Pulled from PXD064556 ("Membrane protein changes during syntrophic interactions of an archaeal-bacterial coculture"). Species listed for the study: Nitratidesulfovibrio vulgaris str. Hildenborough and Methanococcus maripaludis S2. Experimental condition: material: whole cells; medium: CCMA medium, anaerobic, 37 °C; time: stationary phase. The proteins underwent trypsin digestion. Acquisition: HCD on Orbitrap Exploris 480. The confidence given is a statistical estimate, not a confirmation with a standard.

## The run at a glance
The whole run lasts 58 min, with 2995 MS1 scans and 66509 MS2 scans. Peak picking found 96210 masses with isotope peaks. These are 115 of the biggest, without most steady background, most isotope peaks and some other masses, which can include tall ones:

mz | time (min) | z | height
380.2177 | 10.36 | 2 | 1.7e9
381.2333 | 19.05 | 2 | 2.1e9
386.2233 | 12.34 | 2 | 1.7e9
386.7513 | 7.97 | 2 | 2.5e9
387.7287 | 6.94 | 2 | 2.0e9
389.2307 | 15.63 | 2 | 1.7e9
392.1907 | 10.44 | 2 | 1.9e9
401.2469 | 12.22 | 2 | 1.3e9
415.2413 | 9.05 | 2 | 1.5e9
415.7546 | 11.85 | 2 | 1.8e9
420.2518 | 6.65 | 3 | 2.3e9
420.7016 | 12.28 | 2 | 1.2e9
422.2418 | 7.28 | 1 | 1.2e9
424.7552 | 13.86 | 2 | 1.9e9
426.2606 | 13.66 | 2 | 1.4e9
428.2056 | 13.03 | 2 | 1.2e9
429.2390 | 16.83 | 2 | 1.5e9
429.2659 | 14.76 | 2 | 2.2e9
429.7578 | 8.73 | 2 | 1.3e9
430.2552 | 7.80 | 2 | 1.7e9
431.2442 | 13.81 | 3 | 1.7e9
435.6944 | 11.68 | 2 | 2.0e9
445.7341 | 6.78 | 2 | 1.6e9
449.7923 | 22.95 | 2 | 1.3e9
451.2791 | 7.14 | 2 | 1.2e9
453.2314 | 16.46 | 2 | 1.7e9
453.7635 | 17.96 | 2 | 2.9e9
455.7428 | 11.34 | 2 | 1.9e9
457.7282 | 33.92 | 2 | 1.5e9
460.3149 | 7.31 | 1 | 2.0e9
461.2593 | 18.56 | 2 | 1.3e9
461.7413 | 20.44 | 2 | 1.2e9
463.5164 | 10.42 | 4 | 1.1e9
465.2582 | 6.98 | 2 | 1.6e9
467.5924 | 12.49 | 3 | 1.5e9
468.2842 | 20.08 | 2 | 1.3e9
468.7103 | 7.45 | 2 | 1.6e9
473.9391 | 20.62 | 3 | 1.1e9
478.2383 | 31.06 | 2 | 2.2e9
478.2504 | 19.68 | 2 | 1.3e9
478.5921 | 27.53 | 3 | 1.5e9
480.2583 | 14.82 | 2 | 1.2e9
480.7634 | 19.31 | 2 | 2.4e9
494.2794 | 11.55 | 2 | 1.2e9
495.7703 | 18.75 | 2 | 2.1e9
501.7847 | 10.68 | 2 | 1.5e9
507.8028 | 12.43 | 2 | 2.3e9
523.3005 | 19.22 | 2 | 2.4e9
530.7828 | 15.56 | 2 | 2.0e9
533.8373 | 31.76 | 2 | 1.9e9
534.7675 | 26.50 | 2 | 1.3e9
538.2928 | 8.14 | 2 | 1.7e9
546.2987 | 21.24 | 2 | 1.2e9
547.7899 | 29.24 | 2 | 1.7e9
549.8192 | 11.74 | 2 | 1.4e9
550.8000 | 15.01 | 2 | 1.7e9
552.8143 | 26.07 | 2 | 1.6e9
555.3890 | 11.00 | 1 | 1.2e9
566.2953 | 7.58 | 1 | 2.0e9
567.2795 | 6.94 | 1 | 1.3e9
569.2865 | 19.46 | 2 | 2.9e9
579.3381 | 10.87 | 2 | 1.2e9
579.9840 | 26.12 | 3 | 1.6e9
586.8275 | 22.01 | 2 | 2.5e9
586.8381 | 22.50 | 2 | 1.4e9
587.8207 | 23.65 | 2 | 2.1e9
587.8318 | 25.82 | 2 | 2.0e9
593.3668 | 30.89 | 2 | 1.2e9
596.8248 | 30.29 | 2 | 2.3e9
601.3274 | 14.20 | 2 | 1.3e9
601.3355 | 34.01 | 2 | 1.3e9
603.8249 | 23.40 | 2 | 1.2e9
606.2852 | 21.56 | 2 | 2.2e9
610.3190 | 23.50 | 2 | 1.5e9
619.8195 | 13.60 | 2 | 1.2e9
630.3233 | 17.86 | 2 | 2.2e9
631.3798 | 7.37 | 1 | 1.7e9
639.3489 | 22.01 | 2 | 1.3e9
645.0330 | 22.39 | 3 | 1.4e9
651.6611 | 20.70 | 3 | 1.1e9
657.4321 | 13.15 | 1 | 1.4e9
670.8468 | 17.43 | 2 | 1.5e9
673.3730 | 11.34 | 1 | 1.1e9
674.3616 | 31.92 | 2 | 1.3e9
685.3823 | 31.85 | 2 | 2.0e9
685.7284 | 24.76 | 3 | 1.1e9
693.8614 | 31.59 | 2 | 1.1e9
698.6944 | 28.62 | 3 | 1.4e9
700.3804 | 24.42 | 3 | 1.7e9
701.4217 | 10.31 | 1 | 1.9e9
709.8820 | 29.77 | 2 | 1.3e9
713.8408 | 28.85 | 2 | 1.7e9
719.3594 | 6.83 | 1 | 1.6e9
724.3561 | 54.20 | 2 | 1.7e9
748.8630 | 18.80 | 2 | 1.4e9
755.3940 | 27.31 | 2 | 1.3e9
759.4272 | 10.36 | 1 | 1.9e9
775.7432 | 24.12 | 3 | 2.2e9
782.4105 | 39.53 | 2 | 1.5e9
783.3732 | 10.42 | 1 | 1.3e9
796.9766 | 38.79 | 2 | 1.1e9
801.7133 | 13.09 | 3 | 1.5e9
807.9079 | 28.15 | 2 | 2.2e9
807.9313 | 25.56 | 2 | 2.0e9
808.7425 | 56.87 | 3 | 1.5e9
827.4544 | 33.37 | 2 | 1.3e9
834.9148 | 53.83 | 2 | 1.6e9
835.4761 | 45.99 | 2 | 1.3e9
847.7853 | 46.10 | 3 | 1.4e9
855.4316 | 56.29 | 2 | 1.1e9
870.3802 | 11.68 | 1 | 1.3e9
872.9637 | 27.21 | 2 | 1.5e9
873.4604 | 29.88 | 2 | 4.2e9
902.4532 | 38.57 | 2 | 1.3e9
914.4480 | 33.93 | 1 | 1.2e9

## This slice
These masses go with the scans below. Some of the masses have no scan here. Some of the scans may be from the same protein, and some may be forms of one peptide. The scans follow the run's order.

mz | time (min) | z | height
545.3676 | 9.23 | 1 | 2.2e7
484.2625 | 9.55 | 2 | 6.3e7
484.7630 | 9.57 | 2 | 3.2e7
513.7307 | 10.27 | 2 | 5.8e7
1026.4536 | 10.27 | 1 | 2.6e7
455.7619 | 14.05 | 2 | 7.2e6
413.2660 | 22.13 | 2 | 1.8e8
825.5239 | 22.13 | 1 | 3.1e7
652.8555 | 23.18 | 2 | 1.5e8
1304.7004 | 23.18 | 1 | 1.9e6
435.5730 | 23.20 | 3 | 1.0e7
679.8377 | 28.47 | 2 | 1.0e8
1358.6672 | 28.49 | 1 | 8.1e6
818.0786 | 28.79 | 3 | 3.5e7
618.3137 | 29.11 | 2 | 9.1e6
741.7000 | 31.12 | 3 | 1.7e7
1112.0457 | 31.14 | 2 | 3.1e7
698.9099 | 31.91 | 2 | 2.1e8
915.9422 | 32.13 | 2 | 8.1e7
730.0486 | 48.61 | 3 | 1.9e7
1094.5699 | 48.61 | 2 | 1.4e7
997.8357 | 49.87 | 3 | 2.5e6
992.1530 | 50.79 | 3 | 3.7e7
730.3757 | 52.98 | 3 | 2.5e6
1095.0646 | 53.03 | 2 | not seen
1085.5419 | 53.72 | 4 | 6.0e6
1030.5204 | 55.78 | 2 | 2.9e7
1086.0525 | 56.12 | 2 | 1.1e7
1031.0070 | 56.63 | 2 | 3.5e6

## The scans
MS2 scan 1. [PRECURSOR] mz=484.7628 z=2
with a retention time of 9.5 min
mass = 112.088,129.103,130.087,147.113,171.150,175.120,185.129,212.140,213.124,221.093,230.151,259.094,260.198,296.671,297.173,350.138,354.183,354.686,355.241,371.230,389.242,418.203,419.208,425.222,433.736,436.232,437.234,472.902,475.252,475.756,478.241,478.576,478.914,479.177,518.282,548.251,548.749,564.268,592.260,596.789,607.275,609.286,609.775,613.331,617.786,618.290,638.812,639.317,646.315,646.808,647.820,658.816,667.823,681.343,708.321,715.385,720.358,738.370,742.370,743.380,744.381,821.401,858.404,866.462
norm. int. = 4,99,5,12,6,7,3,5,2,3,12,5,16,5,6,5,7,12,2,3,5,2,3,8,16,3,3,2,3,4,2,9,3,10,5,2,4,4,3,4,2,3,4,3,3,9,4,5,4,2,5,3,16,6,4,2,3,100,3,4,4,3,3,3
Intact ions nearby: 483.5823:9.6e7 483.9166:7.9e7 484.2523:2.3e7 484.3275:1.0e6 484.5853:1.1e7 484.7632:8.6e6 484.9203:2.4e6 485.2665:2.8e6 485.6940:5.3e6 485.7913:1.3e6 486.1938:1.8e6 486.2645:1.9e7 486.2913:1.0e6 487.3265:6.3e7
Identified fragments: 129.103 y1-H2O, 130.087 y1-NH3, 147.113 y1, 212.140 b2-H2O, 213.124 b2-NH3, 221.093 GY internal, 230.151 b2, 259.094 EE internal, 260.198 y2, 350.138 GYE internal, 371.230 y3-H2O, 389.242 y3, 425.222 y7-NH3^2+, 433.736 y7^2+, 475.252 p-H2O^2+, 475.756 p-H2O^2+ isotope, 479.177 GYEE internal, 518.282 y4, 681.343 y5, 708.321 b6, 720.358 y6-H2O, 738.370 y6, 821.401 b7, 866.462 y7
Best candidate: TKGYEELK picked at isotope +1
P(correct): 0.99
Source protein: F420-dependent formate dehydrogenase 1 subunit alpha (fdhA1, Q6LXQ1, Methanococcus maripaludis)

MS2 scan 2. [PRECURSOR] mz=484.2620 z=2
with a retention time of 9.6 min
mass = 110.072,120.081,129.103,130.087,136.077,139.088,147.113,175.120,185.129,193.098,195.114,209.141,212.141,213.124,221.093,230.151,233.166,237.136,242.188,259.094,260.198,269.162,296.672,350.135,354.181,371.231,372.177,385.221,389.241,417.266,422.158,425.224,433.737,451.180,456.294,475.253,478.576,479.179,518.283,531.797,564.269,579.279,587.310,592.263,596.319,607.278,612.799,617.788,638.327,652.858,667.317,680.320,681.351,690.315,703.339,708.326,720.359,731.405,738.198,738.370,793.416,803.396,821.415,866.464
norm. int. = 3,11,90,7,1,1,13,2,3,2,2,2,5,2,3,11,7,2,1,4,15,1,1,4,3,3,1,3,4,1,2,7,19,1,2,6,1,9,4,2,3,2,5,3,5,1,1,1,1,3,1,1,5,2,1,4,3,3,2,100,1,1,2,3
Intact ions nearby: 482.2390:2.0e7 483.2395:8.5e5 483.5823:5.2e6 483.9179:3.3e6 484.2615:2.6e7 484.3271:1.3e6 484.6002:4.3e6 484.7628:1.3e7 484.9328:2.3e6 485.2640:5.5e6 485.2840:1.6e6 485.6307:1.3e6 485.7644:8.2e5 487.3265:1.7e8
Identified fragments: 129.103 y1-H2O, 130.087 y1-NH3, 136.077 Y immonium, 147.113 y1, 193.098 GY-CO internal, 212.141 b2-H2O, 213.124 b2-NH3, 221.093 GY internal, 230.151 b2, 242.188 y2-H2O, 259.094 EE internal, 260.198 y2, 269.162 b3-H2O, 350.135 GYE internal, 371.231 y3-H2O, 372.177 EEL internal, 389.241 y3, 422.158 YEE internal, 425.224 y7-NH3^2+, 433.737 y7^2+, 475.253 p-H2O^2+, 479.179 GYEE internal, 518.283 y4, 579.279 b5, 681.351 y5, 690.315 b6-H2O, 708.326 b6, 720.359 y6-H2O, 738.370 y6, 793.416 a7, 803.396 b7-H2O, 821.415 b7, 866.464 y7
Best candidate: TKGYEELK
P(correct): 0.99
Source protein: F420-dependent formate dehydrogenase 1 subunit alpha (fdhA1, Q6LXQ1, Methanococcus maripaludis)

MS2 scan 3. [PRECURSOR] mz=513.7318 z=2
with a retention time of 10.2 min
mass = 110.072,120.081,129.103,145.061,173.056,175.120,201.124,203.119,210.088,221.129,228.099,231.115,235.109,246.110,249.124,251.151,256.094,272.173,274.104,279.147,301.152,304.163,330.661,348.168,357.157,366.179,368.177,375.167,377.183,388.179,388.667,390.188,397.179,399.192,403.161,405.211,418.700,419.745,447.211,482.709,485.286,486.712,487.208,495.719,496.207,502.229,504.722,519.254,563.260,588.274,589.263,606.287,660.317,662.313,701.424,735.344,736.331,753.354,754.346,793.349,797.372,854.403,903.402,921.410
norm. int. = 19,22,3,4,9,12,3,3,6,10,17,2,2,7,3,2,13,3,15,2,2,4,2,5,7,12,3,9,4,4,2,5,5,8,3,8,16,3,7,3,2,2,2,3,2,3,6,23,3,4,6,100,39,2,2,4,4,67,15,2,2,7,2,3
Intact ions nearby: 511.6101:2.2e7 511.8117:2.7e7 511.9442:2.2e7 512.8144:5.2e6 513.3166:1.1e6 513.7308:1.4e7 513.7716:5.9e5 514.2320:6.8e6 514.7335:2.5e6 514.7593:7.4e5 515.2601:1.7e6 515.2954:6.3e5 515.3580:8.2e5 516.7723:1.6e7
Identified fragments: 120.081 F immonium, 145.061 a2, 173.056 b2, 175.120 y1, 221.129 TF-CO internal, 231.115 TF-H2O internal, 235.109 FS internal, 246.110 a3, 249.124 TF internal, 256.094 b3-H2O, 274.104 b3, 304.163 y2, 368.177 y6-H2O^2+, 377.183 y6^2+, 403.161 b4-H2O, 405.211 y3, 418.700 y7-H2O^2+, 447.211 y8-H2O^2+, 502.229 y4-NH3, 504.722 p-H2O^2+, 519.254 y4, 588.274 y5-H2O, 589.263 y5-NH3, 606.287 y5, 735.344 y6-H2O, 736.331 y6-NH3, 753.354 y6, 854.403 y7
Best candidate: DGTFSNTER
P(correct): 0.99
Source protein: F420-dependent formate dehydrogenase 1 subunit alpha (fdhA1, Q6LXQ1, Methanococcus maripaludis)

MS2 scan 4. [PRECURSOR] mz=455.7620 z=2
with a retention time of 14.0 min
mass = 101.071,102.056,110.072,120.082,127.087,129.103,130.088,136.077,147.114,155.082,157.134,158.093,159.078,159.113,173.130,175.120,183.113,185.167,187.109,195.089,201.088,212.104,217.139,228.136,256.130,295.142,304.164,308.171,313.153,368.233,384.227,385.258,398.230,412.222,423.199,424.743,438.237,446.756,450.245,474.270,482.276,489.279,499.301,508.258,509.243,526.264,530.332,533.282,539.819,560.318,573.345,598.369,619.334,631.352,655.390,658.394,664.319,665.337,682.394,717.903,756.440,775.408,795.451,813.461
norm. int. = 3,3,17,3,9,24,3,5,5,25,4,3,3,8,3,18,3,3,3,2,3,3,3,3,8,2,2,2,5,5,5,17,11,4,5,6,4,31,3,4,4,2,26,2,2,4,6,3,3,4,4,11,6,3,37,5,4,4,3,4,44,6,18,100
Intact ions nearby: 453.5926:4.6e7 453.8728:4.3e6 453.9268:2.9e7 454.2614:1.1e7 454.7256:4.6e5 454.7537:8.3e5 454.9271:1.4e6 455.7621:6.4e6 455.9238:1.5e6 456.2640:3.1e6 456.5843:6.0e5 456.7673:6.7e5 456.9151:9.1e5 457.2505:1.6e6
Identified fragments: 127.087 a2, 155.082 b2, 158.093 y1-NH3, 159.078 GT internal, 175.120 y1, 212.104 NP internal, 228.136 a3, 256.130 b3, 295.142 b4-H2O, 313.153 b4, 368.233 y3-NH3, 384.227 a5, 385.258 y3, 398.230 y8-H2O^2+, 412.222 b5, 446.756 p-H2O^2+, 482.276 y4-NH3, 499.301 y4, 508.258 b6-H2O, 509.243 b6-NH3, 526.264 b6, 598.369 y5, 655.390 y6, 756.440 y7, 795.451 y8-H2O, 813.461 y8
Best candidate: PGTGVNPLR
P(correct): 0.99
Source protein: F420-dependent formate dehydrogenase 1 subunit alpha (fdhA1, Q6LXQ1, Methanococcus maripaludis) (or a close relative)

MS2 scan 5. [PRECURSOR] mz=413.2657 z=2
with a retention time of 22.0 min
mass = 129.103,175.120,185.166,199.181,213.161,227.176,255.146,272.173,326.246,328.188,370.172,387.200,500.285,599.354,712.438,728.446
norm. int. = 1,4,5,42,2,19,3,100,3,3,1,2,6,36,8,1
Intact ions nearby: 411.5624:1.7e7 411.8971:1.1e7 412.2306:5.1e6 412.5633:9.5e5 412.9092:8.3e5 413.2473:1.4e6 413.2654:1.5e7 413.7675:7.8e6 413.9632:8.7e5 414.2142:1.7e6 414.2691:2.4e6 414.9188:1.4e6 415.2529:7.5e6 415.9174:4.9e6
Identified fragments: 175.120 y1, 185.166 IV-CO internal, 199.181 a2, 213.161 IV internal, 227.176 b2, 255.146 y2-NH3, 272.173 y2, 326.246 b3, 328.188 VID internal, 370.172 y3-NH3, 387.200 y3, 500.285 y4, 599.354 y5, 712.438 y6
Best candidate: IIVIDPR
P(correct): 0.99
Source protein: F420-dependent formate dehydrogenase 1 subunit alpha (fdhA1, Q6LXQ1, Methanococcus maripaludis)

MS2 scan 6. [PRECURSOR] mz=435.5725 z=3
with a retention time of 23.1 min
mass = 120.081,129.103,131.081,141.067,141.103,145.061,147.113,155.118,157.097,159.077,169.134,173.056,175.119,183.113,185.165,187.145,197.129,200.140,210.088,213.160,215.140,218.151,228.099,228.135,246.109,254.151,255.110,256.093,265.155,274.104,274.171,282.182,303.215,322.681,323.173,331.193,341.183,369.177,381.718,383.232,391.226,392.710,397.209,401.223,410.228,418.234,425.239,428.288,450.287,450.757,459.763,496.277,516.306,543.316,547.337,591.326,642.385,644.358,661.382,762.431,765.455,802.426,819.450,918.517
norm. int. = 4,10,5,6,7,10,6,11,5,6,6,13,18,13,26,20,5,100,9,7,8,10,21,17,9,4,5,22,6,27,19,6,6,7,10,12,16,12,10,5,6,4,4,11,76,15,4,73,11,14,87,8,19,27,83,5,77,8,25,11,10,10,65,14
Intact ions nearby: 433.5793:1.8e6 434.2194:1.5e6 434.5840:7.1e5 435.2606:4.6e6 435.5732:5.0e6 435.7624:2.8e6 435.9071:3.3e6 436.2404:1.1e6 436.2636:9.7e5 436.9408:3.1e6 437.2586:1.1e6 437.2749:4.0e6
Identified fragments: 120.081 F immonium, 129.103 VG-CO internal, 131.081 GT-CO internal, 141.067 GT-H2O internal, 145.061 a2, 157.097 VG internal, 159.077 GT internal, 173.056 b2, 175.119 y1, 185.165 LV-CO internal, 187.145 TL-CO internal, 197.129 TL-H2O internal, 213.160 LV internal, 215.140 TL internal, 246.109 a3, 256.093 b3-H2O, 274.104 b3, 274.171 y4^2+, 303.215 y2, 322.681 y5-NH3^2+, 331.193 y5^2+, 369.177 b4-H2O, 381.718 y6^2+, 401.223 y7-H2O^2+, 410.228 y7^2+, 450.287 y3, 450.757 y8-H2O^2+, 459.763 y8^2+, 516.306 y9^2+, 547.337 y4, 644.358 y5-NH3, 661.382 y5, 762.431 y6, 802.426 y7-NH3, 819.450 y7, 918.517 y8
Best candidate: DGTLVGTNPFKR
P(correct): 0.99
Source protein: F420-dependent formate dehydrogenase 1 subunit alpha (fdhA1, Q6LXQ1, Methanococcus maripaludis)

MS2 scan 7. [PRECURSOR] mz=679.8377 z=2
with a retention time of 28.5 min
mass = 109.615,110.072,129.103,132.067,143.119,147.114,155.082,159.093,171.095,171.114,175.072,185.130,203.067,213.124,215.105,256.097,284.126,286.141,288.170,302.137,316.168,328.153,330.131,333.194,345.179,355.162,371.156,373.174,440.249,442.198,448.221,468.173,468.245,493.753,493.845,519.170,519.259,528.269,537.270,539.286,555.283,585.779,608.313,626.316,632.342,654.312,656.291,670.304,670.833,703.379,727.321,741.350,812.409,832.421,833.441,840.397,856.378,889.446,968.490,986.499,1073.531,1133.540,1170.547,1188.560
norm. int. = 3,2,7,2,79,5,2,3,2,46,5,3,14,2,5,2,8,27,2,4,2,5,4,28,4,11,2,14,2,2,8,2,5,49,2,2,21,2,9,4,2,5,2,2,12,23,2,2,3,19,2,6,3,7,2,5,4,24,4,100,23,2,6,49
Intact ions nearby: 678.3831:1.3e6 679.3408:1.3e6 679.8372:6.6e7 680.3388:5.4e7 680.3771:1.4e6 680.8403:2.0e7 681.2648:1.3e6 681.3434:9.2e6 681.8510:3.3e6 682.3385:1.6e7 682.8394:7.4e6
Identified fragments: 129.103 y1-H2O, 143.119 a2, 147.114 y1, 155.082 PG internal, 159.093 W immonium, 171.114 b2, 175.072 DS-CO internal, 185.130 AI internal, 203.067 DS internal, 215.105 VD internal, 284.126 PGE internal, 286.141 b3, 302.137 VDS internal, 316.168 y2-NH3, 333.194 y2, 345.179 a4, 355.162 b4-H2O, 371.156 SPGE internal, 373.174 b4, 448.221 y3, 468.245 PGEAI internal, 493.753 y9^2+, 519.259 y4, 528.269 y10-H2O^2+, 537.270 y10^2+, 539.286 PGEAIA internal, 585.779 y11-H2O^2+, 632.342 y5, 656.291 b7, 670.833 p-H2O^2+, 703.379 y6, 832.421 y7, 889.446 y8, 968.490 y9-H2O, 986.499 y9, 1073.531 y10, 1170.547 y11-H2O, 1188.560 y11
Best candidate: AVDSPGEAIADWK
P(correct): 0.99
Source protein: F420-dependent formate dehydrogenase 1 subunit alpha (fdhA1, Q6LXQ1, Methanococcus maripaludis)

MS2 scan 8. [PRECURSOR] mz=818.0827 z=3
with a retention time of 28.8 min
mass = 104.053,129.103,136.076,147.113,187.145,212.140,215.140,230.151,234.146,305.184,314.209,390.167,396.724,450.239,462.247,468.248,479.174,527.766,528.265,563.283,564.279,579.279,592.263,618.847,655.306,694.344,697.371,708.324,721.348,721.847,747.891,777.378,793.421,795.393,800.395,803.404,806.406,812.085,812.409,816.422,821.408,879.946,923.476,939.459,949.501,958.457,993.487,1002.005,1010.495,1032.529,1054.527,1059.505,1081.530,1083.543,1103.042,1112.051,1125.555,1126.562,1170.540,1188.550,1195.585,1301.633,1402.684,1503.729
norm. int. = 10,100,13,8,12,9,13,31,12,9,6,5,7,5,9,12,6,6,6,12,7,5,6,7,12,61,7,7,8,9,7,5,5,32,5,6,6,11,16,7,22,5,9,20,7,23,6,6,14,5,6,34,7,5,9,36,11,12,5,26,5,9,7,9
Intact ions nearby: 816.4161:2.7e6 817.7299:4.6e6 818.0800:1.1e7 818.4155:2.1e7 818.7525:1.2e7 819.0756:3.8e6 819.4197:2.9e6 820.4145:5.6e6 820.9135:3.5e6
Relative to scan 2, this peptide measures about 1484.72 Da heavier. Recurring here: scan 2's b2, b5, b6, b7 and y1.
Identified fragments: 129.103 y1-H2O, 136.076 Y immonium, 147.113 y1, 187.145 TL-CO internal, 212.140 b2-H2O, 215.140 TL internal, 230.151 b2, 234.146 y2, 305.184 y3, 390.167 PEY internal, 450.239 b4, 468.248 y4, 579.279 b5, 694.344 y6, 697.371 b12^2+, 708.324 b6, 747.891 b13^2+, 777.378 y7-H2O, 795.393 y7, 803.404 b7-H2O, 812.409 p-NH3^3+, 816.422 y14^2+, 821.408 b7, 879.946 b15^2+, 949.501 b8, 958.457 y8, 993.487 y17-NH3^2+, 1002.005 y17^2+, 1059.505 y9, 1083.543 y18^2+, 1103.042 y19-H2O^2+, 1112.051 y19^2+, 1170.540 y10-H2O, 1188.550 y10, 1301.633 y11, 1402.684 y12, 1503.729 y13
Best candidate: TKGYEELKTTLETYTPEYASK
P(correct): 0.99
Source protein: F420-dependent formate dehydrogenase 1 subunit alpha (fdhA1, Q6LXQ1, Methanococcus maripaludis)

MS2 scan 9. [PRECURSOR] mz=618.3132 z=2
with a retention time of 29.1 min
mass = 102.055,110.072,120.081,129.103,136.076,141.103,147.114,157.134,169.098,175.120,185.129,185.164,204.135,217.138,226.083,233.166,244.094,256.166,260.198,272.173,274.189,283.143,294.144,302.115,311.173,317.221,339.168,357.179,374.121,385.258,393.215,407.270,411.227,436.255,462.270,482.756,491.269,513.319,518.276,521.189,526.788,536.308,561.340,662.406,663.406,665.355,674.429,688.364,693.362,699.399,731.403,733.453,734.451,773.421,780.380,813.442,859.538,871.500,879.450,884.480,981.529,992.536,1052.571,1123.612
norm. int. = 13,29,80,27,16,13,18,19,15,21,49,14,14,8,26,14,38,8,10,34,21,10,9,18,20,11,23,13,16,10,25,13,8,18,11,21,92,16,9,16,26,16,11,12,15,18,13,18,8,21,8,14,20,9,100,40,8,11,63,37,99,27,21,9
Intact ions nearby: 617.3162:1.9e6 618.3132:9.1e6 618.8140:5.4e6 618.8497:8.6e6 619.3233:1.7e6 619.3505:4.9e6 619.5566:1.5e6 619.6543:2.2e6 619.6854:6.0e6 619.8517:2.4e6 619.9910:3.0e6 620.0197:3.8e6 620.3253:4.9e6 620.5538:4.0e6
Identified fragments: 102.055 a1, 120.081 F immonium, 129.103 y1-H2O, 147.114 y1, 226.083 b2-H2O, 244.094 b2, 260.198 y2, 339.168 b3-H2O, 357.179 b3, 374.121 DEE internal, 407.270 y3, 521.189 DEEF internal, 536.308 y4, 665.355 y5, 780.380 y6, 879.450 y7, 992.536 y8
Best candidate: ENLVDEEFIK
P(correct): 0.99
Source protein: F420-dependent formate dehydrogenase 1 subunit alpha (fdhA1, Q6LXQ1, Methanococcus maripaludis)
Looks chimeric with: LAAPANWQLPR, 2+, precursor 618.85. Ions: 175.120 y1, 185.129 b2, 256.166 b3, 272.173 y2, 385.258 y3, 513.319 y4, 699.399 y5, 813.442 y6, 884.480 y7, 981.529 y8, 1052.571 y9, 1123.612 y10

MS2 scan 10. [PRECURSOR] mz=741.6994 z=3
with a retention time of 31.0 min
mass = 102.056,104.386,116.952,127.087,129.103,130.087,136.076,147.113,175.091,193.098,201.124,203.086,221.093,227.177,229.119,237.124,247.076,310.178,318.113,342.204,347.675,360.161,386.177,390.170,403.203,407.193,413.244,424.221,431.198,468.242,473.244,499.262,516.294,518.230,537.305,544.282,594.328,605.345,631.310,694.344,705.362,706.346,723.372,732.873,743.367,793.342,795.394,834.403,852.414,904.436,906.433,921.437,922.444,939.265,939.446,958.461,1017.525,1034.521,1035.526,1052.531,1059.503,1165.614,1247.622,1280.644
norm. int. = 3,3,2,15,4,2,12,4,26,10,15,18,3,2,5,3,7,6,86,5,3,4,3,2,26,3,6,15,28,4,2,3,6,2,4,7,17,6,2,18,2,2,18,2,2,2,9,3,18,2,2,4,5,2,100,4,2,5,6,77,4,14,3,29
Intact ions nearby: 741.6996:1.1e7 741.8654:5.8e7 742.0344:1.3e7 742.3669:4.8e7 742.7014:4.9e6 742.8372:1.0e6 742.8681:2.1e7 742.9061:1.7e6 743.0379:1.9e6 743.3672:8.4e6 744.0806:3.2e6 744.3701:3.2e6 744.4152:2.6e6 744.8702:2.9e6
Compared with scan 8, the neutral mass is about 229.15 Da lighter. Shared peaks include that scan's y1, y4, y6, y7, y8 and y9. Shifted by that mass: that scan's b4 to 221.093 (b2 here).
Identified fragments: 102.056 E immonium, 129.103 y1-H2O, 130.087 y1-NH3, 136.076 Y immonium, 147.113 y1, 193.098 a2, 221.093 b2, 347.675 y6^2+, 468.242 y4, 694.344 y6, 706.346 b12-NH3^2+, 743.367 y13-H2O^2+, 795.394 y7, 904.436 b8-H2O, 922.444 b8, 958.461 y8, 1017.525 b9-H2O, 1035.526 b9, 1059.503 y9, 1247.622 b11-H2O
Best candidate: GYEELKTTLETYTPEYASK
P(correct): 0.90
Source protein: F420-dependent formate dehydrogenase 1 subunit alpha (fdhA1, Q6LXQ1, Methanococcus maripaludis)

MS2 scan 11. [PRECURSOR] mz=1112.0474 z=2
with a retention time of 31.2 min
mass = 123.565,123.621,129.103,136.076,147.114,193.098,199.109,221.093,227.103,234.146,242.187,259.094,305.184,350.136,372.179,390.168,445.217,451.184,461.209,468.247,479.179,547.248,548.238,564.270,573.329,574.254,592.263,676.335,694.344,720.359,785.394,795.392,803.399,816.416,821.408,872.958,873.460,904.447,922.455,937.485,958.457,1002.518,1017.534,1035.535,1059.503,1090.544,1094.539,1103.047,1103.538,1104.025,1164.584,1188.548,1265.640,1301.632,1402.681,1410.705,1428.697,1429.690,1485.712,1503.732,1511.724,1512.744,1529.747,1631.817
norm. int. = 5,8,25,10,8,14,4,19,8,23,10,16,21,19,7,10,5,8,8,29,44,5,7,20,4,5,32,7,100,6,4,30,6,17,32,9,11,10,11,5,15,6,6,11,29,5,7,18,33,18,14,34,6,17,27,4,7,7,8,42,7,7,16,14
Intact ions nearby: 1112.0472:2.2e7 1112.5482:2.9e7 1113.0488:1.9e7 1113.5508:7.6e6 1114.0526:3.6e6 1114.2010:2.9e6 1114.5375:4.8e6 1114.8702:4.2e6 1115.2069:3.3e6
Same neutral mass as scan 10, at another charge and at about the same time. The peaks in common include that scan's b8, b9, y1, y4, y6, y7, y8 and y9.
Identified fragments: 129.103 y1-H2O, 136.076 Y immonium, 147.114 y1, 193.098 a2, 199.109 TP internal, 221.093 b2, 227.103 PE internal, 234.146 y2, 242.187 LK internal, 259.094 EE internal, 305.184 y3, 350.136 b3, 372.179 EEL internal, 390.168 PEY internal, 451.184 a4, 461.209 PEYA internal, 468.247 y4, 479.179 b4, 548.238 PEYAS internal, 564.270 a5, 574.254 b5-H2O, 592.263 b5, 676.335 y6-H2O, 694.344 y6, 720.359 b6, 795.392 y7, 803.399 b7-H2O, 816.416 y14^2+, 821.408 b7, 872.958 y15^2+, 873.460 y15^2+ isotope, 904.447 b8-H2O, 922.455 b8, 937.485 y16^2+, 958.457 y8, 1017.534 b9-H2O, 1035.535 b9, 1059.503 y9, 1103.047 p-H2O^2+, 1103.538 p-NH3^2+, 1164.584 b10, 1188.548 y10, 1265.640 b11, 1301.632 y11, 1402.681 y12, 1428.697 b12, 1429.690 b12 isotope, 1485.712 y13-H2O, 1503.732 y13, 1511.724 b13-H2O, 1529.747 b13, 1631.817 y14
Best candidate: GYEELKTTLETYTPEYASK
P(correct): 0.99
Source protein: F420-dependent formate dehydrogenase 1 subunit alpha (fdhA1, Q6LXQ1, Methanococcus maripaludis)

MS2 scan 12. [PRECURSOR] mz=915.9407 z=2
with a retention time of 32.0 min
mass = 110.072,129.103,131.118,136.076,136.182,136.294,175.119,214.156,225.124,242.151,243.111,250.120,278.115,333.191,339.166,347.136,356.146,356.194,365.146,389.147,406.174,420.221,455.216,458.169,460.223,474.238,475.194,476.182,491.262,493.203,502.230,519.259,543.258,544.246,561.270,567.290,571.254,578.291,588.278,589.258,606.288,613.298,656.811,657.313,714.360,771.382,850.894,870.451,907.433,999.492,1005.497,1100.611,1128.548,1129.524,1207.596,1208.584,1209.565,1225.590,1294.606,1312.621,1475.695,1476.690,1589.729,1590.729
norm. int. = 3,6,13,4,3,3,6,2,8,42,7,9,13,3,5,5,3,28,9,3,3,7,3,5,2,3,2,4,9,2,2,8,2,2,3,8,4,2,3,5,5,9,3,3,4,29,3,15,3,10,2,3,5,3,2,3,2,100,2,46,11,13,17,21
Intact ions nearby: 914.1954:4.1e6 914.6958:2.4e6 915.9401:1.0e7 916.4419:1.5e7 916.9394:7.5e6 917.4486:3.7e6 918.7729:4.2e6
Identified fragments: 136.076 Y immonium, 175.119 y1, 214.156 a2, 225.124 b2-NH3, 242.151 b2, 243.111 QN internal, 250.120 NY-CO internal, 278.115 NY internal, 333.191 y3, 339.166 b3-NH3, 347.136 NYS-H2O internal, 356.146 PEE internal, 356.194 b3, 365.146 NYS internal, 406.174 QNY internal, 420.221 y4, 455.216 PEEV internal, 491.262 a4, 493.203 QNYS internal, 502.230 b4-NH3, 519.259 b4, 567.290 y5, 578.291 a5, 588.278 b5-H2O, 589.258 b5-NH3, 606.288 b5, 613.298 y11^2+, 656.811 y12^2+, 657.313 y12^2+ isotope, 714.360 y6, 771.382 y7, 870.451 y8, 907.433 p-NH3^2+, 999.492 y9, 1225.590 y11, 1294.606 y12-H2O, 1312.621 y12, 1475.695 y13, 1476.690 y13 isotope, 1589.729 y14, 1590.729 y14 isotope
Best candidate: LQNYSPEEVGFFSSAR
P(correct): 0.99
Source protein: F420-dependent formate dehydrogenase 1 subunit alpha (fdhA1, Q6LXQ1, Methanococcus maripaludis)

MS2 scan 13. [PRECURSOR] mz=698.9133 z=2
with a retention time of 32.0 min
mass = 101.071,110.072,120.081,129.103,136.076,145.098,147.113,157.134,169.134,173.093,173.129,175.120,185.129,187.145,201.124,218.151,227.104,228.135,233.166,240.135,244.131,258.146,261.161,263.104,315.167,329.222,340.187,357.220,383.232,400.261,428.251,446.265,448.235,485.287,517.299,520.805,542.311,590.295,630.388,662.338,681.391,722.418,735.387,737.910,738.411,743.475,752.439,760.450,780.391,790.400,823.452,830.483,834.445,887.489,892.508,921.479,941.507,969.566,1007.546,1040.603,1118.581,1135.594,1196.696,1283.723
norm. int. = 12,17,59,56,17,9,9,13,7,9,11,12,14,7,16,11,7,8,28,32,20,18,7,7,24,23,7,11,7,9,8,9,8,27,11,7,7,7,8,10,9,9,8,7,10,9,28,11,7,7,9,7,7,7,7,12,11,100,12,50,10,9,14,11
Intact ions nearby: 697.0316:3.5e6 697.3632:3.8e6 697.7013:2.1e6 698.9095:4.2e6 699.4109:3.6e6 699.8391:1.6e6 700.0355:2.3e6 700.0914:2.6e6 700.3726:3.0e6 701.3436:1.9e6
Identified fragments: 129.103 y1-H2O, 147.113 y1, 173.129 a2, 201.124 b2, 218.151 y2, 228.135 GVA internal, 240.135 b3-H2O, 244.131 SGV internal, 258.146 b3, 315.167 SGVA internal, 329.222 a4, 340.187 PEL internal, 357.220 b4, 428.251 b5, 485.287 y9^2+, 517.299 y5, 520.805 y10^2+, 630.388 y6, 743.475 y7, 969.566 y9, 1040.603 y10, 1196.696 y12, 1283.723 y13
Best candidate: LSGVAPELIVEAAK
P(correct): 0.99
Source protein: F420-dependent formate dehydrogenase 1 subunit alpha (fdhA1, Q6LXQ1, Methanococcus maripaludis)

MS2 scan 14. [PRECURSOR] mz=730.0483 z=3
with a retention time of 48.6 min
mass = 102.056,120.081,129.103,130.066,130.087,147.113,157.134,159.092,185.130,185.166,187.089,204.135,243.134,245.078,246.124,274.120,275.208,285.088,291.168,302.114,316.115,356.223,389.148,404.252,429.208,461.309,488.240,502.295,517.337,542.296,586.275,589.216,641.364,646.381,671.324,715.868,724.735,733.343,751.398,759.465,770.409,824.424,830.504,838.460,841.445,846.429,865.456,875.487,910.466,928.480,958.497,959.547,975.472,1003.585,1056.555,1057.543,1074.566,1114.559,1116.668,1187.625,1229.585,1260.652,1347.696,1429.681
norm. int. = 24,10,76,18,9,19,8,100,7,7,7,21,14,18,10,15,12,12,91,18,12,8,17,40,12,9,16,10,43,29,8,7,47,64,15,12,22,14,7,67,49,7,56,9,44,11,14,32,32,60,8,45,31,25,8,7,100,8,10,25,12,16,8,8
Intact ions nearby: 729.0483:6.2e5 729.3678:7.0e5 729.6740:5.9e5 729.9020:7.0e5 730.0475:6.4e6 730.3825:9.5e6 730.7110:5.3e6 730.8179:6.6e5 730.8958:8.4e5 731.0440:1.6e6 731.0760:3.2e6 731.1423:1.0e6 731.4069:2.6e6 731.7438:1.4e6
Identified fragments: 102.056 E immonium, 129.103 y1-H2O, 130.087 y1-NH3, 147.113 y1, 157.134 AL-CO internal, 159.092 W immonium, 185.130 AL internal, 204.135 y2, 243.134 EL internal, 245.078 DE internal, 246.124 SW-CO internal, 274.120 SW internal, 291.168 y3, 302.114 WD internal, 316.115 DEA internal, 356.223 LEL internal, 389.148 SWD internal, 404.252 y4, 429.208 b4, 517.337 y5, 542.296 b5, 641.364 b6, 646.381 y6, 759.465 y7, 770.409 b7, 824.424 b8-NH3, 830.504 y8, 841.445 b8, 910.466 b9-H2O, 928.480 b9, 959.547 y9, 1056.555 y10-H2O, 1057.543 y10-NH3, 1074.566 y10, 1114.559 b10, 1229.585 b11, 1260.652 y11, 1347.696 y12
Best candidate: KNGELVEASWDEALELISGK
P(correct): 0.85
Next best: KNGELVEASWDEAIELISGK (0.15)
Source protein: F420-dependent formate dehydrogenase 1 subunit alpha (fdhA1, Q6LXQ1, Methanococcus maripaludis)
Looks chimeric with: QRWDFIEVLKDALDSVKK, 3+, precursor 730.74. Ions: 275.208 y2, 461.309 y4, 586.275 b4, 733.343 b5, 846.429 b6, 875.487 y8, 975.472 b7, 1003.585 y9, 1116.668 y10, 1187.625 b9

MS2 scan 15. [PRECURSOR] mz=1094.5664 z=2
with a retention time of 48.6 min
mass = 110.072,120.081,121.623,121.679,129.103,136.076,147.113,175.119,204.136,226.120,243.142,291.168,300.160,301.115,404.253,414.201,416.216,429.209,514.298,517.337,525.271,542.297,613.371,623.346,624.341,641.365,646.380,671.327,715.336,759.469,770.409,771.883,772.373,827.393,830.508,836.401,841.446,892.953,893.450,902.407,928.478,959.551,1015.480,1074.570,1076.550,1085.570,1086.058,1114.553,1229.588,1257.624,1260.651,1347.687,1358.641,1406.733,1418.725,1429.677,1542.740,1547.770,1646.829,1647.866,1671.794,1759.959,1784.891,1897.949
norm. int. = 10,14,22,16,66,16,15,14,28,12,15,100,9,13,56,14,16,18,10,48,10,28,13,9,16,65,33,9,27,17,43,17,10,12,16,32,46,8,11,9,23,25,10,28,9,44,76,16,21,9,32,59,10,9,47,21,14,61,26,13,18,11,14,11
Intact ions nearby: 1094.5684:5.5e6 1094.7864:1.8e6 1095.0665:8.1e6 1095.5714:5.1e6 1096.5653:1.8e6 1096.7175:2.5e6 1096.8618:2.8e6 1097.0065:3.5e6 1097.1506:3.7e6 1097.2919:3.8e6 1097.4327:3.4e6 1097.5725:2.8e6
Same neutral mass as scan 14, in a different charge state and at about the same time. Recurring here: that scan's y5, y6, y7, y8, y9, y10, y11 and y12.
Identified fragments: 129.103 y1-H2O, 147.113 y1, 204.136 y2, 226.120 b2-NH3, 291.168 y3, 301.115 NGE internal, 404.253 y4, 414.201 NGEL internal, 429.209 b4, 514.298 a5, 517.337 y5, 525.271 b5-NH3, 542.297 b5, 613.371 a6, 624.341 b6-NH3, 641.365 b6, 646.380 y6, 715.336 b13^2+, 759.469 y7, 770.409 b7, 771.883 b14^2+, 827.393 b15-H2O^2+, 830.508 y8, 836.401 b15^2+, 841.446 b8, 892.953 b16^2+, 893.450 b16^2+ isotope, 928.478 b9, 959.551 y9, 1074.570 y10, 1085.570 p-H2O^2+, 1086.058 p-NH3^2+, 1114.553 b10, 1229.588 b11, 1260.651 y11, 1347.687 y12, 1358.641 b12, 1418.725 y13, 1429.677 b13, 1542.740 b14, 1547.770 y14, 1646.829 y15, 1671.794 b15, 1784.891 b16, 1897.949 b17
Best candidate: KNGELVEASWDEALELISGK
P(correct): 0.85
Next best: KNGELVEASWDEAIELISGK (0.15)
Source protein: F420-dependent formate dehydrogenase 1 subunit alpha (fdhA1, Q6LXQ1, Methanococcus maripaludis)

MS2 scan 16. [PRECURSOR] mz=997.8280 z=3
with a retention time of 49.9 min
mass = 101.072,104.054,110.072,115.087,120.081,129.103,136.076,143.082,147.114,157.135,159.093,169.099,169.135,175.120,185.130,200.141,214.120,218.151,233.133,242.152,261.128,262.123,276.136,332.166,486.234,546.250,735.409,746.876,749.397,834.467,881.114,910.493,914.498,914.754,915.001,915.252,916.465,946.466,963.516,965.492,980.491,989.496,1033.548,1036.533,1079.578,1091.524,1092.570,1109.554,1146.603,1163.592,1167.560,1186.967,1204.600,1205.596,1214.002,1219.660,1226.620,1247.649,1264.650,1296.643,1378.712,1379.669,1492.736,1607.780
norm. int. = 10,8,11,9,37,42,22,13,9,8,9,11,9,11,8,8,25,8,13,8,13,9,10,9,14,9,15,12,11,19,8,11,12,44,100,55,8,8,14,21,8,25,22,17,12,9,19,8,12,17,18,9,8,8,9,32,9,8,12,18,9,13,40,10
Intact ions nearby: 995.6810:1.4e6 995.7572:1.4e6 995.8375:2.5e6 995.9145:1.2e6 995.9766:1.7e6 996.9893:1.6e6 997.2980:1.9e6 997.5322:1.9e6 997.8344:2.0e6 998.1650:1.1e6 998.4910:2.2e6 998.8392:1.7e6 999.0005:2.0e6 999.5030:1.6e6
Identified fragments: 101.072 Q immonium, 104.054 M immonium, 120.081 F immonium, 129.103 y1-H2O, 147.114 y1, 200.141 y2-H2O, 218.151 y2, 233.133 a2, 261.128 b2, 332.166 b3, 546.250 b10^2+, 735.409 y6, 963.516 y8, 1092.570 y9, 1163.592 y10, 1264.650 y11
Best candidate: M(ox)LAEKMGQGELFNFNTAEEVFQEIAK picked at isotope +1
P(correct): 0.70
Next best: M(ox)LAEKMGQGELFNFN(deam)TAEEVFQEIAK (0.15); other (0.15)
Source protein: F420-dependent formate dehydrogenase 1 subunit alpha (fdhA1, Q6LXQ1, Methanococcus maripaludis)

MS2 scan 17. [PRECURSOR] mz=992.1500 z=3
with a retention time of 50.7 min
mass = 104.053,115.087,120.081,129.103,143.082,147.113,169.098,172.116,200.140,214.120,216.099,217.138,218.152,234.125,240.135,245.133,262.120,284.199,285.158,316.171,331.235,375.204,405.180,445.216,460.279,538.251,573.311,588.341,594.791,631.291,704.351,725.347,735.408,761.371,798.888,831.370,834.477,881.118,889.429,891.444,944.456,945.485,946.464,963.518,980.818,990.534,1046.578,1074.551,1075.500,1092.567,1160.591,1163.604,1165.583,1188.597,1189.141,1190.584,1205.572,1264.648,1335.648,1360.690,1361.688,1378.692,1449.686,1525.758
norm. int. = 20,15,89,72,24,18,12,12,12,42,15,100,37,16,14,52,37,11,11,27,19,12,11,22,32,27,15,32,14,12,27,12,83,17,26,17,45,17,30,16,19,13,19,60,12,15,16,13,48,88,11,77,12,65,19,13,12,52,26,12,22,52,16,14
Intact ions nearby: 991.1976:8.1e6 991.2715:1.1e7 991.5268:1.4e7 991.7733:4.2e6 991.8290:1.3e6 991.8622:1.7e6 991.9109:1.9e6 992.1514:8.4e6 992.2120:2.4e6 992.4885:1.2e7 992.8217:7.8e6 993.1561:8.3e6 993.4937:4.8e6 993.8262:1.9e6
Identified fragments: 104.053 M immonium, 120.081 F immonium, 129.103 y1-H2O, 147.113 y1, 200.140 y2-H2O, 216.099 NT internal, 217.138 a2, 218.152 y2, 234.125 FN-CO internal, 245.133 b2, 262.120 FN internal, 316.171 b3, 331.235 y3, 375.204 LFN internal, 405.180 FQE internal, 445.216 b4, 460.279 y4, 538.251 b10^2+, 573.311 b5, 588.341 y5, 594.791 b11^2+, 704.351 b6, 725.347 b13^2+, 735.408 y6, 761.371 b7, 798.888 b14^2+, 834.477 y7, 889.429 b8, 946.464 b9, 963.518 y8, 1074.551 y9-H2O, 1075.500 b10, 1092.567 y9, 1160.591 a11, 1163.604 y10, 1188.597 b11, 1264.648 y11, 1335.648 b12, 1360.690 y12-H2O, 1361.688 y12-NH3, 1378.692 y12, 1449.686 b13, 1525.758 y13
Best candidate: MLAEKMGQGELFNFNTAEEVFQEIAK
P(correct): 0.99
Source protein: F420-dependent formate dehydrogenase 1 subunit alpha (fdhA1, Q6LXQ1, Methanococcus maripaludis)

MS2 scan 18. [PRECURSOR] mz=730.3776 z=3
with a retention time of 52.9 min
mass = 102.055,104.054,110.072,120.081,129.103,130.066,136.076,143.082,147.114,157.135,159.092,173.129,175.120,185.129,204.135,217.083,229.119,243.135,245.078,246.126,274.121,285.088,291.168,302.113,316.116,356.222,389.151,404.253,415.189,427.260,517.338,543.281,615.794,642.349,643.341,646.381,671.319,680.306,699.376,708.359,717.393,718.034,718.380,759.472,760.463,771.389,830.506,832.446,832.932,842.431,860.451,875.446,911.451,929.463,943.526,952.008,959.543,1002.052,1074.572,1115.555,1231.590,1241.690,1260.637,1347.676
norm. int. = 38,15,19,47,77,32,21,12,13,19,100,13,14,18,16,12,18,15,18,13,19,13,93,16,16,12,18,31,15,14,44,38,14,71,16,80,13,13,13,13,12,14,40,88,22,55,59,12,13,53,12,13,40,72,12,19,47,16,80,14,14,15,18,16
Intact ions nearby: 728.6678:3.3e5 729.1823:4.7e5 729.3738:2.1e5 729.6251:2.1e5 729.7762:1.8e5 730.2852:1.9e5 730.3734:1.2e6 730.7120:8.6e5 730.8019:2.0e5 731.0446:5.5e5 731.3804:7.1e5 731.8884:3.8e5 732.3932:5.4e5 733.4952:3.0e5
Compared with scan 14, this peptide measures about 0.99 Da heavier. Shared peaks include scan 14's y4, y5, y6, y7, y8, y9, y10 and y12. Shifted by that mass: that scan's b5 to 543.281, b6 to 642.349, b7 to 771.389, b8 to 842.431, b9 to 929.463.
Identified fragments: 102.055 E immonium, 129.103 y1-H2O, 147.114 y1, 157.135 AL-CO internal, 159.092 W immonium, 185.129 AL internal, 204.135 y2, 217.083 DE-CO internal, 229.119 VE internal, 243.135 EL internal, 245.078 DE internal, 246.126 SW-CO internal, 274.121 SW internal, 291.168 y3, 302.113 WD internal, 316.116 DEA internal, 356.222 LEL internal, 389.151 SWD internal, 404.253 y4, 427.260 ALEL internal, 517.338 y5, 543.281 b5, 615.794 b11^2+, 642.349 b6, 646.381 y6, 680.306 b12^2+, 759.472 y7, 771.389 b7, 830.506 y8, 842.431 b8, 911.451 b9-H2O, 929.463 b9, 959.543 y9, 1074.572 y10, 1115.555 b10, 1347.676 y12
Best candidate: KN(deam)GELVEASWDEALELISGK
P(correct): 0.85
Next best: KN(deam)GELVEASWDEAIELISGK (0.05)
Source protein: F420-dependent formate dehydrogenase 1 subunit alpha (fdhA1, Q6LXQ1, Methanococcus maripaludis)

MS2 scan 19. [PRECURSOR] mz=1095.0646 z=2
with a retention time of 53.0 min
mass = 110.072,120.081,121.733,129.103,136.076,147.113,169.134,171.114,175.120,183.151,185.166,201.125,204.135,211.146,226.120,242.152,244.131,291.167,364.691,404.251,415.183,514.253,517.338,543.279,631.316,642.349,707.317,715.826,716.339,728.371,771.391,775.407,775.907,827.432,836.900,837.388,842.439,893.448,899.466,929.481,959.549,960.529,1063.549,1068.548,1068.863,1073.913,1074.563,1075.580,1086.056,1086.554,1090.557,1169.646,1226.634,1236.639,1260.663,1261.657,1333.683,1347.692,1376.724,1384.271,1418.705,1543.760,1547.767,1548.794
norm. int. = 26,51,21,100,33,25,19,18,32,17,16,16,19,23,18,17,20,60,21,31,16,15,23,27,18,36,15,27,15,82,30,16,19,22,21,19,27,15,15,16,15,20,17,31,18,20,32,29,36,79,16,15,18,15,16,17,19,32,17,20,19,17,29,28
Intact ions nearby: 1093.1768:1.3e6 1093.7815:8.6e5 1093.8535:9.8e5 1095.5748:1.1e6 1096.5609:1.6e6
The same neutral mass as scan 18, in a different charge state and at about the same time. Shared peaks include scan 18's y1, y2, y3, y4, y5, y9, y10 and y12.
Identified fragments: 129.103 y1-H2O, 147.113 y1, 201.125 IS internal, 204.135 y2, 226.120 b2-H2O, 244.131 b2, 291.167 y3, 404.251 y4, 415.183 N(deam)GEL internal, 517.338 y5, 543.279 b5, 642.349 b6, 707.317 b13-NH3^2+, 715.826 b13^2+, 771.391 b7, 836.900 b15^2+, 842.439 b8, 893.448 b16^2+, 929.481 b9, 959.549 y9, 1074.563 y10, 1086.056 p-H2O^2+, 1086.554 p-NH3^2+, 1260.663 y11, 1261.657 y11 isotope, 1347.692 y12, 1418.705 y13, 1543.760 b14, 1547.767 y14
Best candidate: KN(deam)GELVEASWDEALELISGK
P(correct): 0.90
Next best: KN(deam)GELVEASWDEAIELISGK (0.05)
Source protein: F420-dependent formate dehydrogenase 1 subunit alpha (fdhA1, Q6LXQ1, Methanococcus maripaludis)

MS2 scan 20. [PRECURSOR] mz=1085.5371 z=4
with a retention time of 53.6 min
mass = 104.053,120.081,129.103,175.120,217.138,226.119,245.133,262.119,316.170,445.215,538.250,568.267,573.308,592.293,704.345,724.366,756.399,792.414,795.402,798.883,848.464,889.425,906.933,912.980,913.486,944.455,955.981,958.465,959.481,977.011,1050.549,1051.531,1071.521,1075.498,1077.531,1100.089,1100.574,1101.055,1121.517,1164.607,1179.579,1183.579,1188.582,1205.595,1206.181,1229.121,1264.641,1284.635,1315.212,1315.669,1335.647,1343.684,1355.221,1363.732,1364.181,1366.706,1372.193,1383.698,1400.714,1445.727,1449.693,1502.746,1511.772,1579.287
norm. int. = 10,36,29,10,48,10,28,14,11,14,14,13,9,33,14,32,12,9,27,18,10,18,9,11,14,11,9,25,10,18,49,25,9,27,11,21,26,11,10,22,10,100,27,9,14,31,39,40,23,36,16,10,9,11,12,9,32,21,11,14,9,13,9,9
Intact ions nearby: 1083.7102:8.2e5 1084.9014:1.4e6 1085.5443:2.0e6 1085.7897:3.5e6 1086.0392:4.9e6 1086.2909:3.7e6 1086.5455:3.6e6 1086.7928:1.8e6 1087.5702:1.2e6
Compared with scan 17, this peptide measures about 1364.69 Da heavier. The peaks in common include scan 17's b6, b8, b10, b10^2+, b11, b12, b13 and b14^2+. Moved by the same mass: that scan's y1 to 1511.772 (y13 here).
Identified fragments: 104.053 M immonium, 120.081 F immonium, 175.120 y1, 217.138 a2, 226.119 PQ internal, 245.133 b2, 262.119 FN internal, 316.170 b3, 445.215 b4, 538.250 b10^2+, 568.267 y4, 573.308 b5, 592.293 y10^2+, 704.345 b6, 724.366 y6, 756.399 y13^2+, 795.402 y7, 798.883 b14^2+, 848.464 y15^2+, 889.425 b8, 912.980 y16^2+, 913.486 y16^2+ isotope, 958.465 y8, 977.011 y17^2+, 1050.549 y18^2+, 1075.498 b10, 1100.089 y19^2+, 1164.607 y20^2+, 1183.579 y10, 1188.582 b11, 1229.121 y21^2+, 1264.641 y22^2+, 1284.635 y11, 1335.647 b12, 1372.193 y24^2+, 1383.698 y12, 1445.727 y25^2+, 1449.693 b13, 1502.746 y26^2+, 1511.772 y13
Best candidate: MLAEKMGQGELFNFNTAEEVFQEIAKVTPQYAGVTYER
P(correct): 0.99
Source protein: F420-dependent formate dehydrogenase 1 subunit alpha (fdhA1, Q6LXQ1, Methanococcus maripaludis)

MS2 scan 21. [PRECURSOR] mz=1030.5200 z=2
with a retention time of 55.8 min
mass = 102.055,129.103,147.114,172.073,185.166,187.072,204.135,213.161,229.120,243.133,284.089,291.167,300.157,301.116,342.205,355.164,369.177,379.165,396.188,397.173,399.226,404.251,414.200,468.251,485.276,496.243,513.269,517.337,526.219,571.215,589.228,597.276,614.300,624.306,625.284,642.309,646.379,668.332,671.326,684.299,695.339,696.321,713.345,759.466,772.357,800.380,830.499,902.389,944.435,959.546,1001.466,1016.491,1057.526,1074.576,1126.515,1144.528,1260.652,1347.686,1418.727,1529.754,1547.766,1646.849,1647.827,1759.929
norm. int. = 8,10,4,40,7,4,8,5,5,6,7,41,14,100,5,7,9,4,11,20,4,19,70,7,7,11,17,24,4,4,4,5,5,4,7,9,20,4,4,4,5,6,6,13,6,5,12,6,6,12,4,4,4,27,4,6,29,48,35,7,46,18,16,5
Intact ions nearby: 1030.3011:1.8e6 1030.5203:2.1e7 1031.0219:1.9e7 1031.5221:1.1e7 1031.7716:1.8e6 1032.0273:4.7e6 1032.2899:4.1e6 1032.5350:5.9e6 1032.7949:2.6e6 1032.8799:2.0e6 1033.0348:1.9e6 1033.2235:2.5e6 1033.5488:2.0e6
Against scan 15, the neutral mass is about 128.09 Da lighter. Recurring here: that scan's y8, y9, y10, y11, y12, y13, y14 and y15. Shifted by that mass: scan 15's b4 to 301.116 (b3 here), b5 to 414.200 (b4 here), b6 to 513.269 (b5 here), b7 to 642.309 (b6 here), b8 to 713.345 (b7 here).
Identified fragments: 102.055 E immonium, 129.103 y1-H2O, 147.114 y1, 172.073 b2, 185.166 LV-CO internal, 187.072 GE internal, 204.135 y2, 213.161 LV internal, 229.120 VE internal, 243.133 EL internal, 284.089 b3-NH3, 291.167 y3, 300.157 GEL internal, 301.116 b3, 342.205 ELV internal, 396.188 b4-H2O, 397.173 b4-NH3, 399.226 GELV internal, 404.251 y4, 414.200 b4, 485.276 a5, 496.243 b5-NH3, 513.269 b5, 517.337 y5, 624.306 b6-H2O, 625.284 b6-NH3, 642.309 b6, 646.379 y6, 695.339 b7-H2O, 696.321 b7-NH3, 713.345 b7, 759.466 y7, 800.380 b8, 830.499 y8, 959.546 y9, 1074.576 y10, 1260.652 y11, 1347.686 y12, 1418.727 y13, 1529.754 y14-H2O, 1547.766 y14, 1646.849 y15, 1759.929 y16
Best candidate: NGELVEASWDEALELISGK
P(correct): 0.85
Next best: NGELVEASWDEAIELISGK (0.15)
Source protein: F420-dependent formate dehydrogenase 1 subunit alpha (fdhA1, Q6LXQ1, Methanococcus maripaludis)

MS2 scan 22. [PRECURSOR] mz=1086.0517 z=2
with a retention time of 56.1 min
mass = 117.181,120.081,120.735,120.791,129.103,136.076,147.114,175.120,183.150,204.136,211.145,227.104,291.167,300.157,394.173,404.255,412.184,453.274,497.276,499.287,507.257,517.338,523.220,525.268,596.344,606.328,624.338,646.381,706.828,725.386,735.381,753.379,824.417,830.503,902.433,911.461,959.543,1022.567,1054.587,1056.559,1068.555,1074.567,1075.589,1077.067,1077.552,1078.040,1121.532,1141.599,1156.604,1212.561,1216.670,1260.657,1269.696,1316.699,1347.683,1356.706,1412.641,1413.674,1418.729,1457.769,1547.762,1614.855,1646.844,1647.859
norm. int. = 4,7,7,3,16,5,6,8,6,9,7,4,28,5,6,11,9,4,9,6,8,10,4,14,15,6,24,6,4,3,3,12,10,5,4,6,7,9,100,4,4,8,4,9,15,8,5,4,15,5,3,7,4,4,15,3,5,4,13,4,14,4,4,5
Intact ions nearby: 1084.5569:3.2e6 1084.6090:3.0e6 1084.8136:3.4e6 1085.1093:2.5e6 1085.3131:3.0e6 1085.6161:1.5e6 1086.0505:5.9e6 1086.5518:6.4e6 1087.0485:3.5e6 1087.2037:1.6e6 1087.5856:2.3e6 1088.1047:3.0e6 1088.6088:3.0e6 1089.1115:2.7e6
Against scan 15, this peptide measures about 17.03 Da lighter. Recurring here: scan 15's y8, y9, y10, y11, y12, y13, y14 and y15. Shifted by that mass: that scan's b4 to 412.184, b5 to 525.268, b6 to 624.338, b7 to 753.379, b8 to 824.417.
Identified fragments: 129.103 y1-H2O, 147.114 y1, 204.136 y2, 291.167 y3, 300.157 GEL internal, 394.173 b4-H2O, 404.255 y4, 412.184 b4, 497.276 a5, 507.257 b5-H2O, 517.338 y5, 525.268 b5, 596.344 a6, 606.328 b6-H2O, 624.338 b6, 646.381 y6, 706.828 b13^2+, 725.386 a7, 735.381 b7-H2O, 753.379 b7, 824.417 b8, 830.503 y8, 911.461 b9, 959.543 y9, 1056.559 y10-H2O, 1074.567 y10, 1077.552 p-NH3^2+, 1212.561 b11, 1260.657 y11, 1347.683 y12, 1412.641 b13, 1418.729 y13, 1547.762 y14, 1646.844 y15, 1647.859 y15 isotope
Best candidate: KN(-nh3)GELVEASWDEALELISGK
P(correct): 0.65
Next best: other (0.35)
Source protein: F420-dependent formate dehydrogenase 1 subunit alpha (fdhA1, Q6LXQ1, Methanococcus maripaludis), if the peptide is right

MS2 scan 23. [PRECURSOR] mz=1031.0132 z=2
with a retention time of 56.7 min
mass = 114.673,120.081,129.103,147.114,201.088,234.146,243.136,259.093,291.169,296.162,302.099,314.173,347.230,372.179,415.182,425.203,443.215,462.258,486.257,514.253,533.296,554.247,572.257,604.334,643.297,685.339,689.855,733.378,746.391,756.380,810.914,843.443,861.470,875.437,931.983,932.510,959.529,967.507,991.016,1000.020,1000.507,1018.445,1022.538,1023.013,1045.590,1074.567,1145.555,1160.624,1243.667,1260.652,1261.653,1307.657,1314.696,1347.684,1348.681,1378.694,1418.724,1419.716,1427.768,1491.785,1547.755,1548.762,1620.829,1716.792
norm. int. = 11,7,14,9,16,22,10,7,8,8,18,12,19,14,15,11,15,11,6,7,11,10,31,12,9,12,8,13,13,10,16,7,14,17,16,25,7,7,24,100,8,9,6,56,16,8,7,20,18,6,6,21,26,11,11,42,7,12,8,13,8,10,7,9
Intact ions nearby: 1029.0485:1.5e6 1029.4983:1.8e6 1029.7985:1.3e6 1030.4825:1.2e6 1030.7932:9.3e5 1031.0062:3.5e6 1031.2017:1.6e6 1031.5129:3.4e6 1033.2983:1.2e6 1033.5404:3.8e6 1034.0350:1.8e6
Against scan 21, the neutral mass is about 0.99 Da heavier. Shared peaks include scan 21's y1, y3, y10, y11, y12, y13 and y14. Moved by the same mass: scan 21's b3 to 302.099, b4 to 415.182, b5 to 514.253, b6 to 643.297.
Identified fragments: 129.103 y1-H2O, 147.114 y1, 291.169 y3, 302.099 b3, 415.182 b4, 486.257 a5, 514.253 b5, 643.297 b6, 1074.567 y10, 1260.652 y11, 1261.653 y11 isotope, 1347.684 y12, 1348.681 y12 isotope, 1418.724 y13, 1419.716 y13 isotope, 1547.755 y14, 1548.762 y14 isotope
Best candidate: N(deam)GELVEASWDEALELISGK
P(correct): 0.80
Next best: N(deam)GELVEASWDEAIELISGK (0.05); other (0.15)
Source protein: F420-dependent formate dehydrogenase 1 subunit alpha (fdhA1, Q6LXQ1, Methanococcus maripaludis)

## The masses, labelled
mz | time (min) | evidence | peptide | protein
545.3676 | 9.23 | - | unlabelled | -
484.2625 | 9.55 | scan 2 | TKGYEELK | fdhA1
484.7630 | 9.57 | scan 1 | TKGYEELK picked at isotope +1 | fdhA1
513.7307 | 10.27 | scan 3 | DGTFSNTER | fdhA1
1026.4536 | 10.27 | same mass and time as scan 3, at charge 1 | DGTFSNTER | fdhA1
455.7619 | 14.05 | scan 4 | PGTGVNPLR | fdhA1 (or a close relative)
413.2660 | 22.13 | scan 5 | IIVIDPR | fdhA1
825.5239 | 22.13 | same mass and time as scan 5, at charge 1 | IIVIDPR | fdhA1
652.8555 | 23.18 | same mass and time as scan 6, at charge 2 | DGTLVGTNPFKR | fdhA1
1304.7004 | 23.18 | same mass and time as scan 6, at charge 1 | DGTLVGTNPFKR | fdhA1
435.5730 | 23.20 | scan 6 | DGTLVGTNPFKR | fdhA1
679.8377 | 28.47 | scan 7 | AVDSPGEAIADWK | fdhA1
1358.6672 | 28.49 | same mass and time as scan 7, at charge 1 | AVDSPGEAIADWK | fdhA1
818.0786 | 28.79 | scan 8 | TKGYEELKTTLETYTPEYASK | fdhA1
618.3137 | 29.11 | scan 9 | ENLVDEEFIK | fdhA1
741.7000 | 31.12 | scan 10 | GYEELKTTLETYTPEYASK | fdhA1
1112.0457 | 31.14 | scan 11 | GYEELKTTLETYTPEYASK | fdhA1
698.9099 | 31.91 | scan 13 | LSGVAPELIVEAAK | fdhA1
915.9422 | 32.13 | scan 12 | LQNYSPEEVGFFSSAR | fdhA1
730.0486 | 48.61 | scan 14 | KNGELVEASWDEALELISGK | fdhA1
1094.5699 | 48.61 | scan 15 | KNGELVEASWDEALELISGK | fdhA1
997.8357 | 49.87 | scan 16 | M(ox)LAEKMGQGELFNFNTAEEVFQEIAK picked at isotope +1 (uncertain) | fdhA1
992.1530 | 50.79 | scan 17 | MLAEKMGQGELFNFNTAEEVFQEIAK | fdhA1
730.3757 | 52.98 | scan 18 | KN(deam)GELVEASWDEALELISGK | fdhA1
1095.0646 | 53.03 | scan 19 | KN(deam)GELVEASWDEALELISGK | fdhA1
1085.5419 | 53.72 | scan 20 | MLAEKMGQGELFNFNTAEEVFQEIAKVTPQYAGVTYER | fdhA1
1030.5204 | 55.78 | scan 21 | NGELVEASWDEALELISGK | fdhA1
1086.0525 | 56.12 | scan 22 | KN(-nh3)GELVEASWDEALELISGK (uncertain) | fdhA1, if the peptide is right
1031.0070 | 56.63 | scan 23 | N(deam)GELVEASWDEALELISGK (I or L uncertain) | fdhA1

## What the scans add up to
- Scans 1, 2, 3, 4, 5, 6, 7, 8, 9, 10, 11, 12, 13, 14, 15, 16, 17, 18, 19, 20, 21 and 23: 15 peptides of F420-dependent formate dehydrogenase 1 subunit alpha (fdhA1, Q6LXQ1, Methanococcus maripaludis). These scans cover residues 25-36, 68-103, 190-196, 229-238, 241-275, 317-325, 440-448, 456-468 and 472-509 of its 674 residues. 1 of the peptides could also come from a close relative. Scan 22 may belong here too.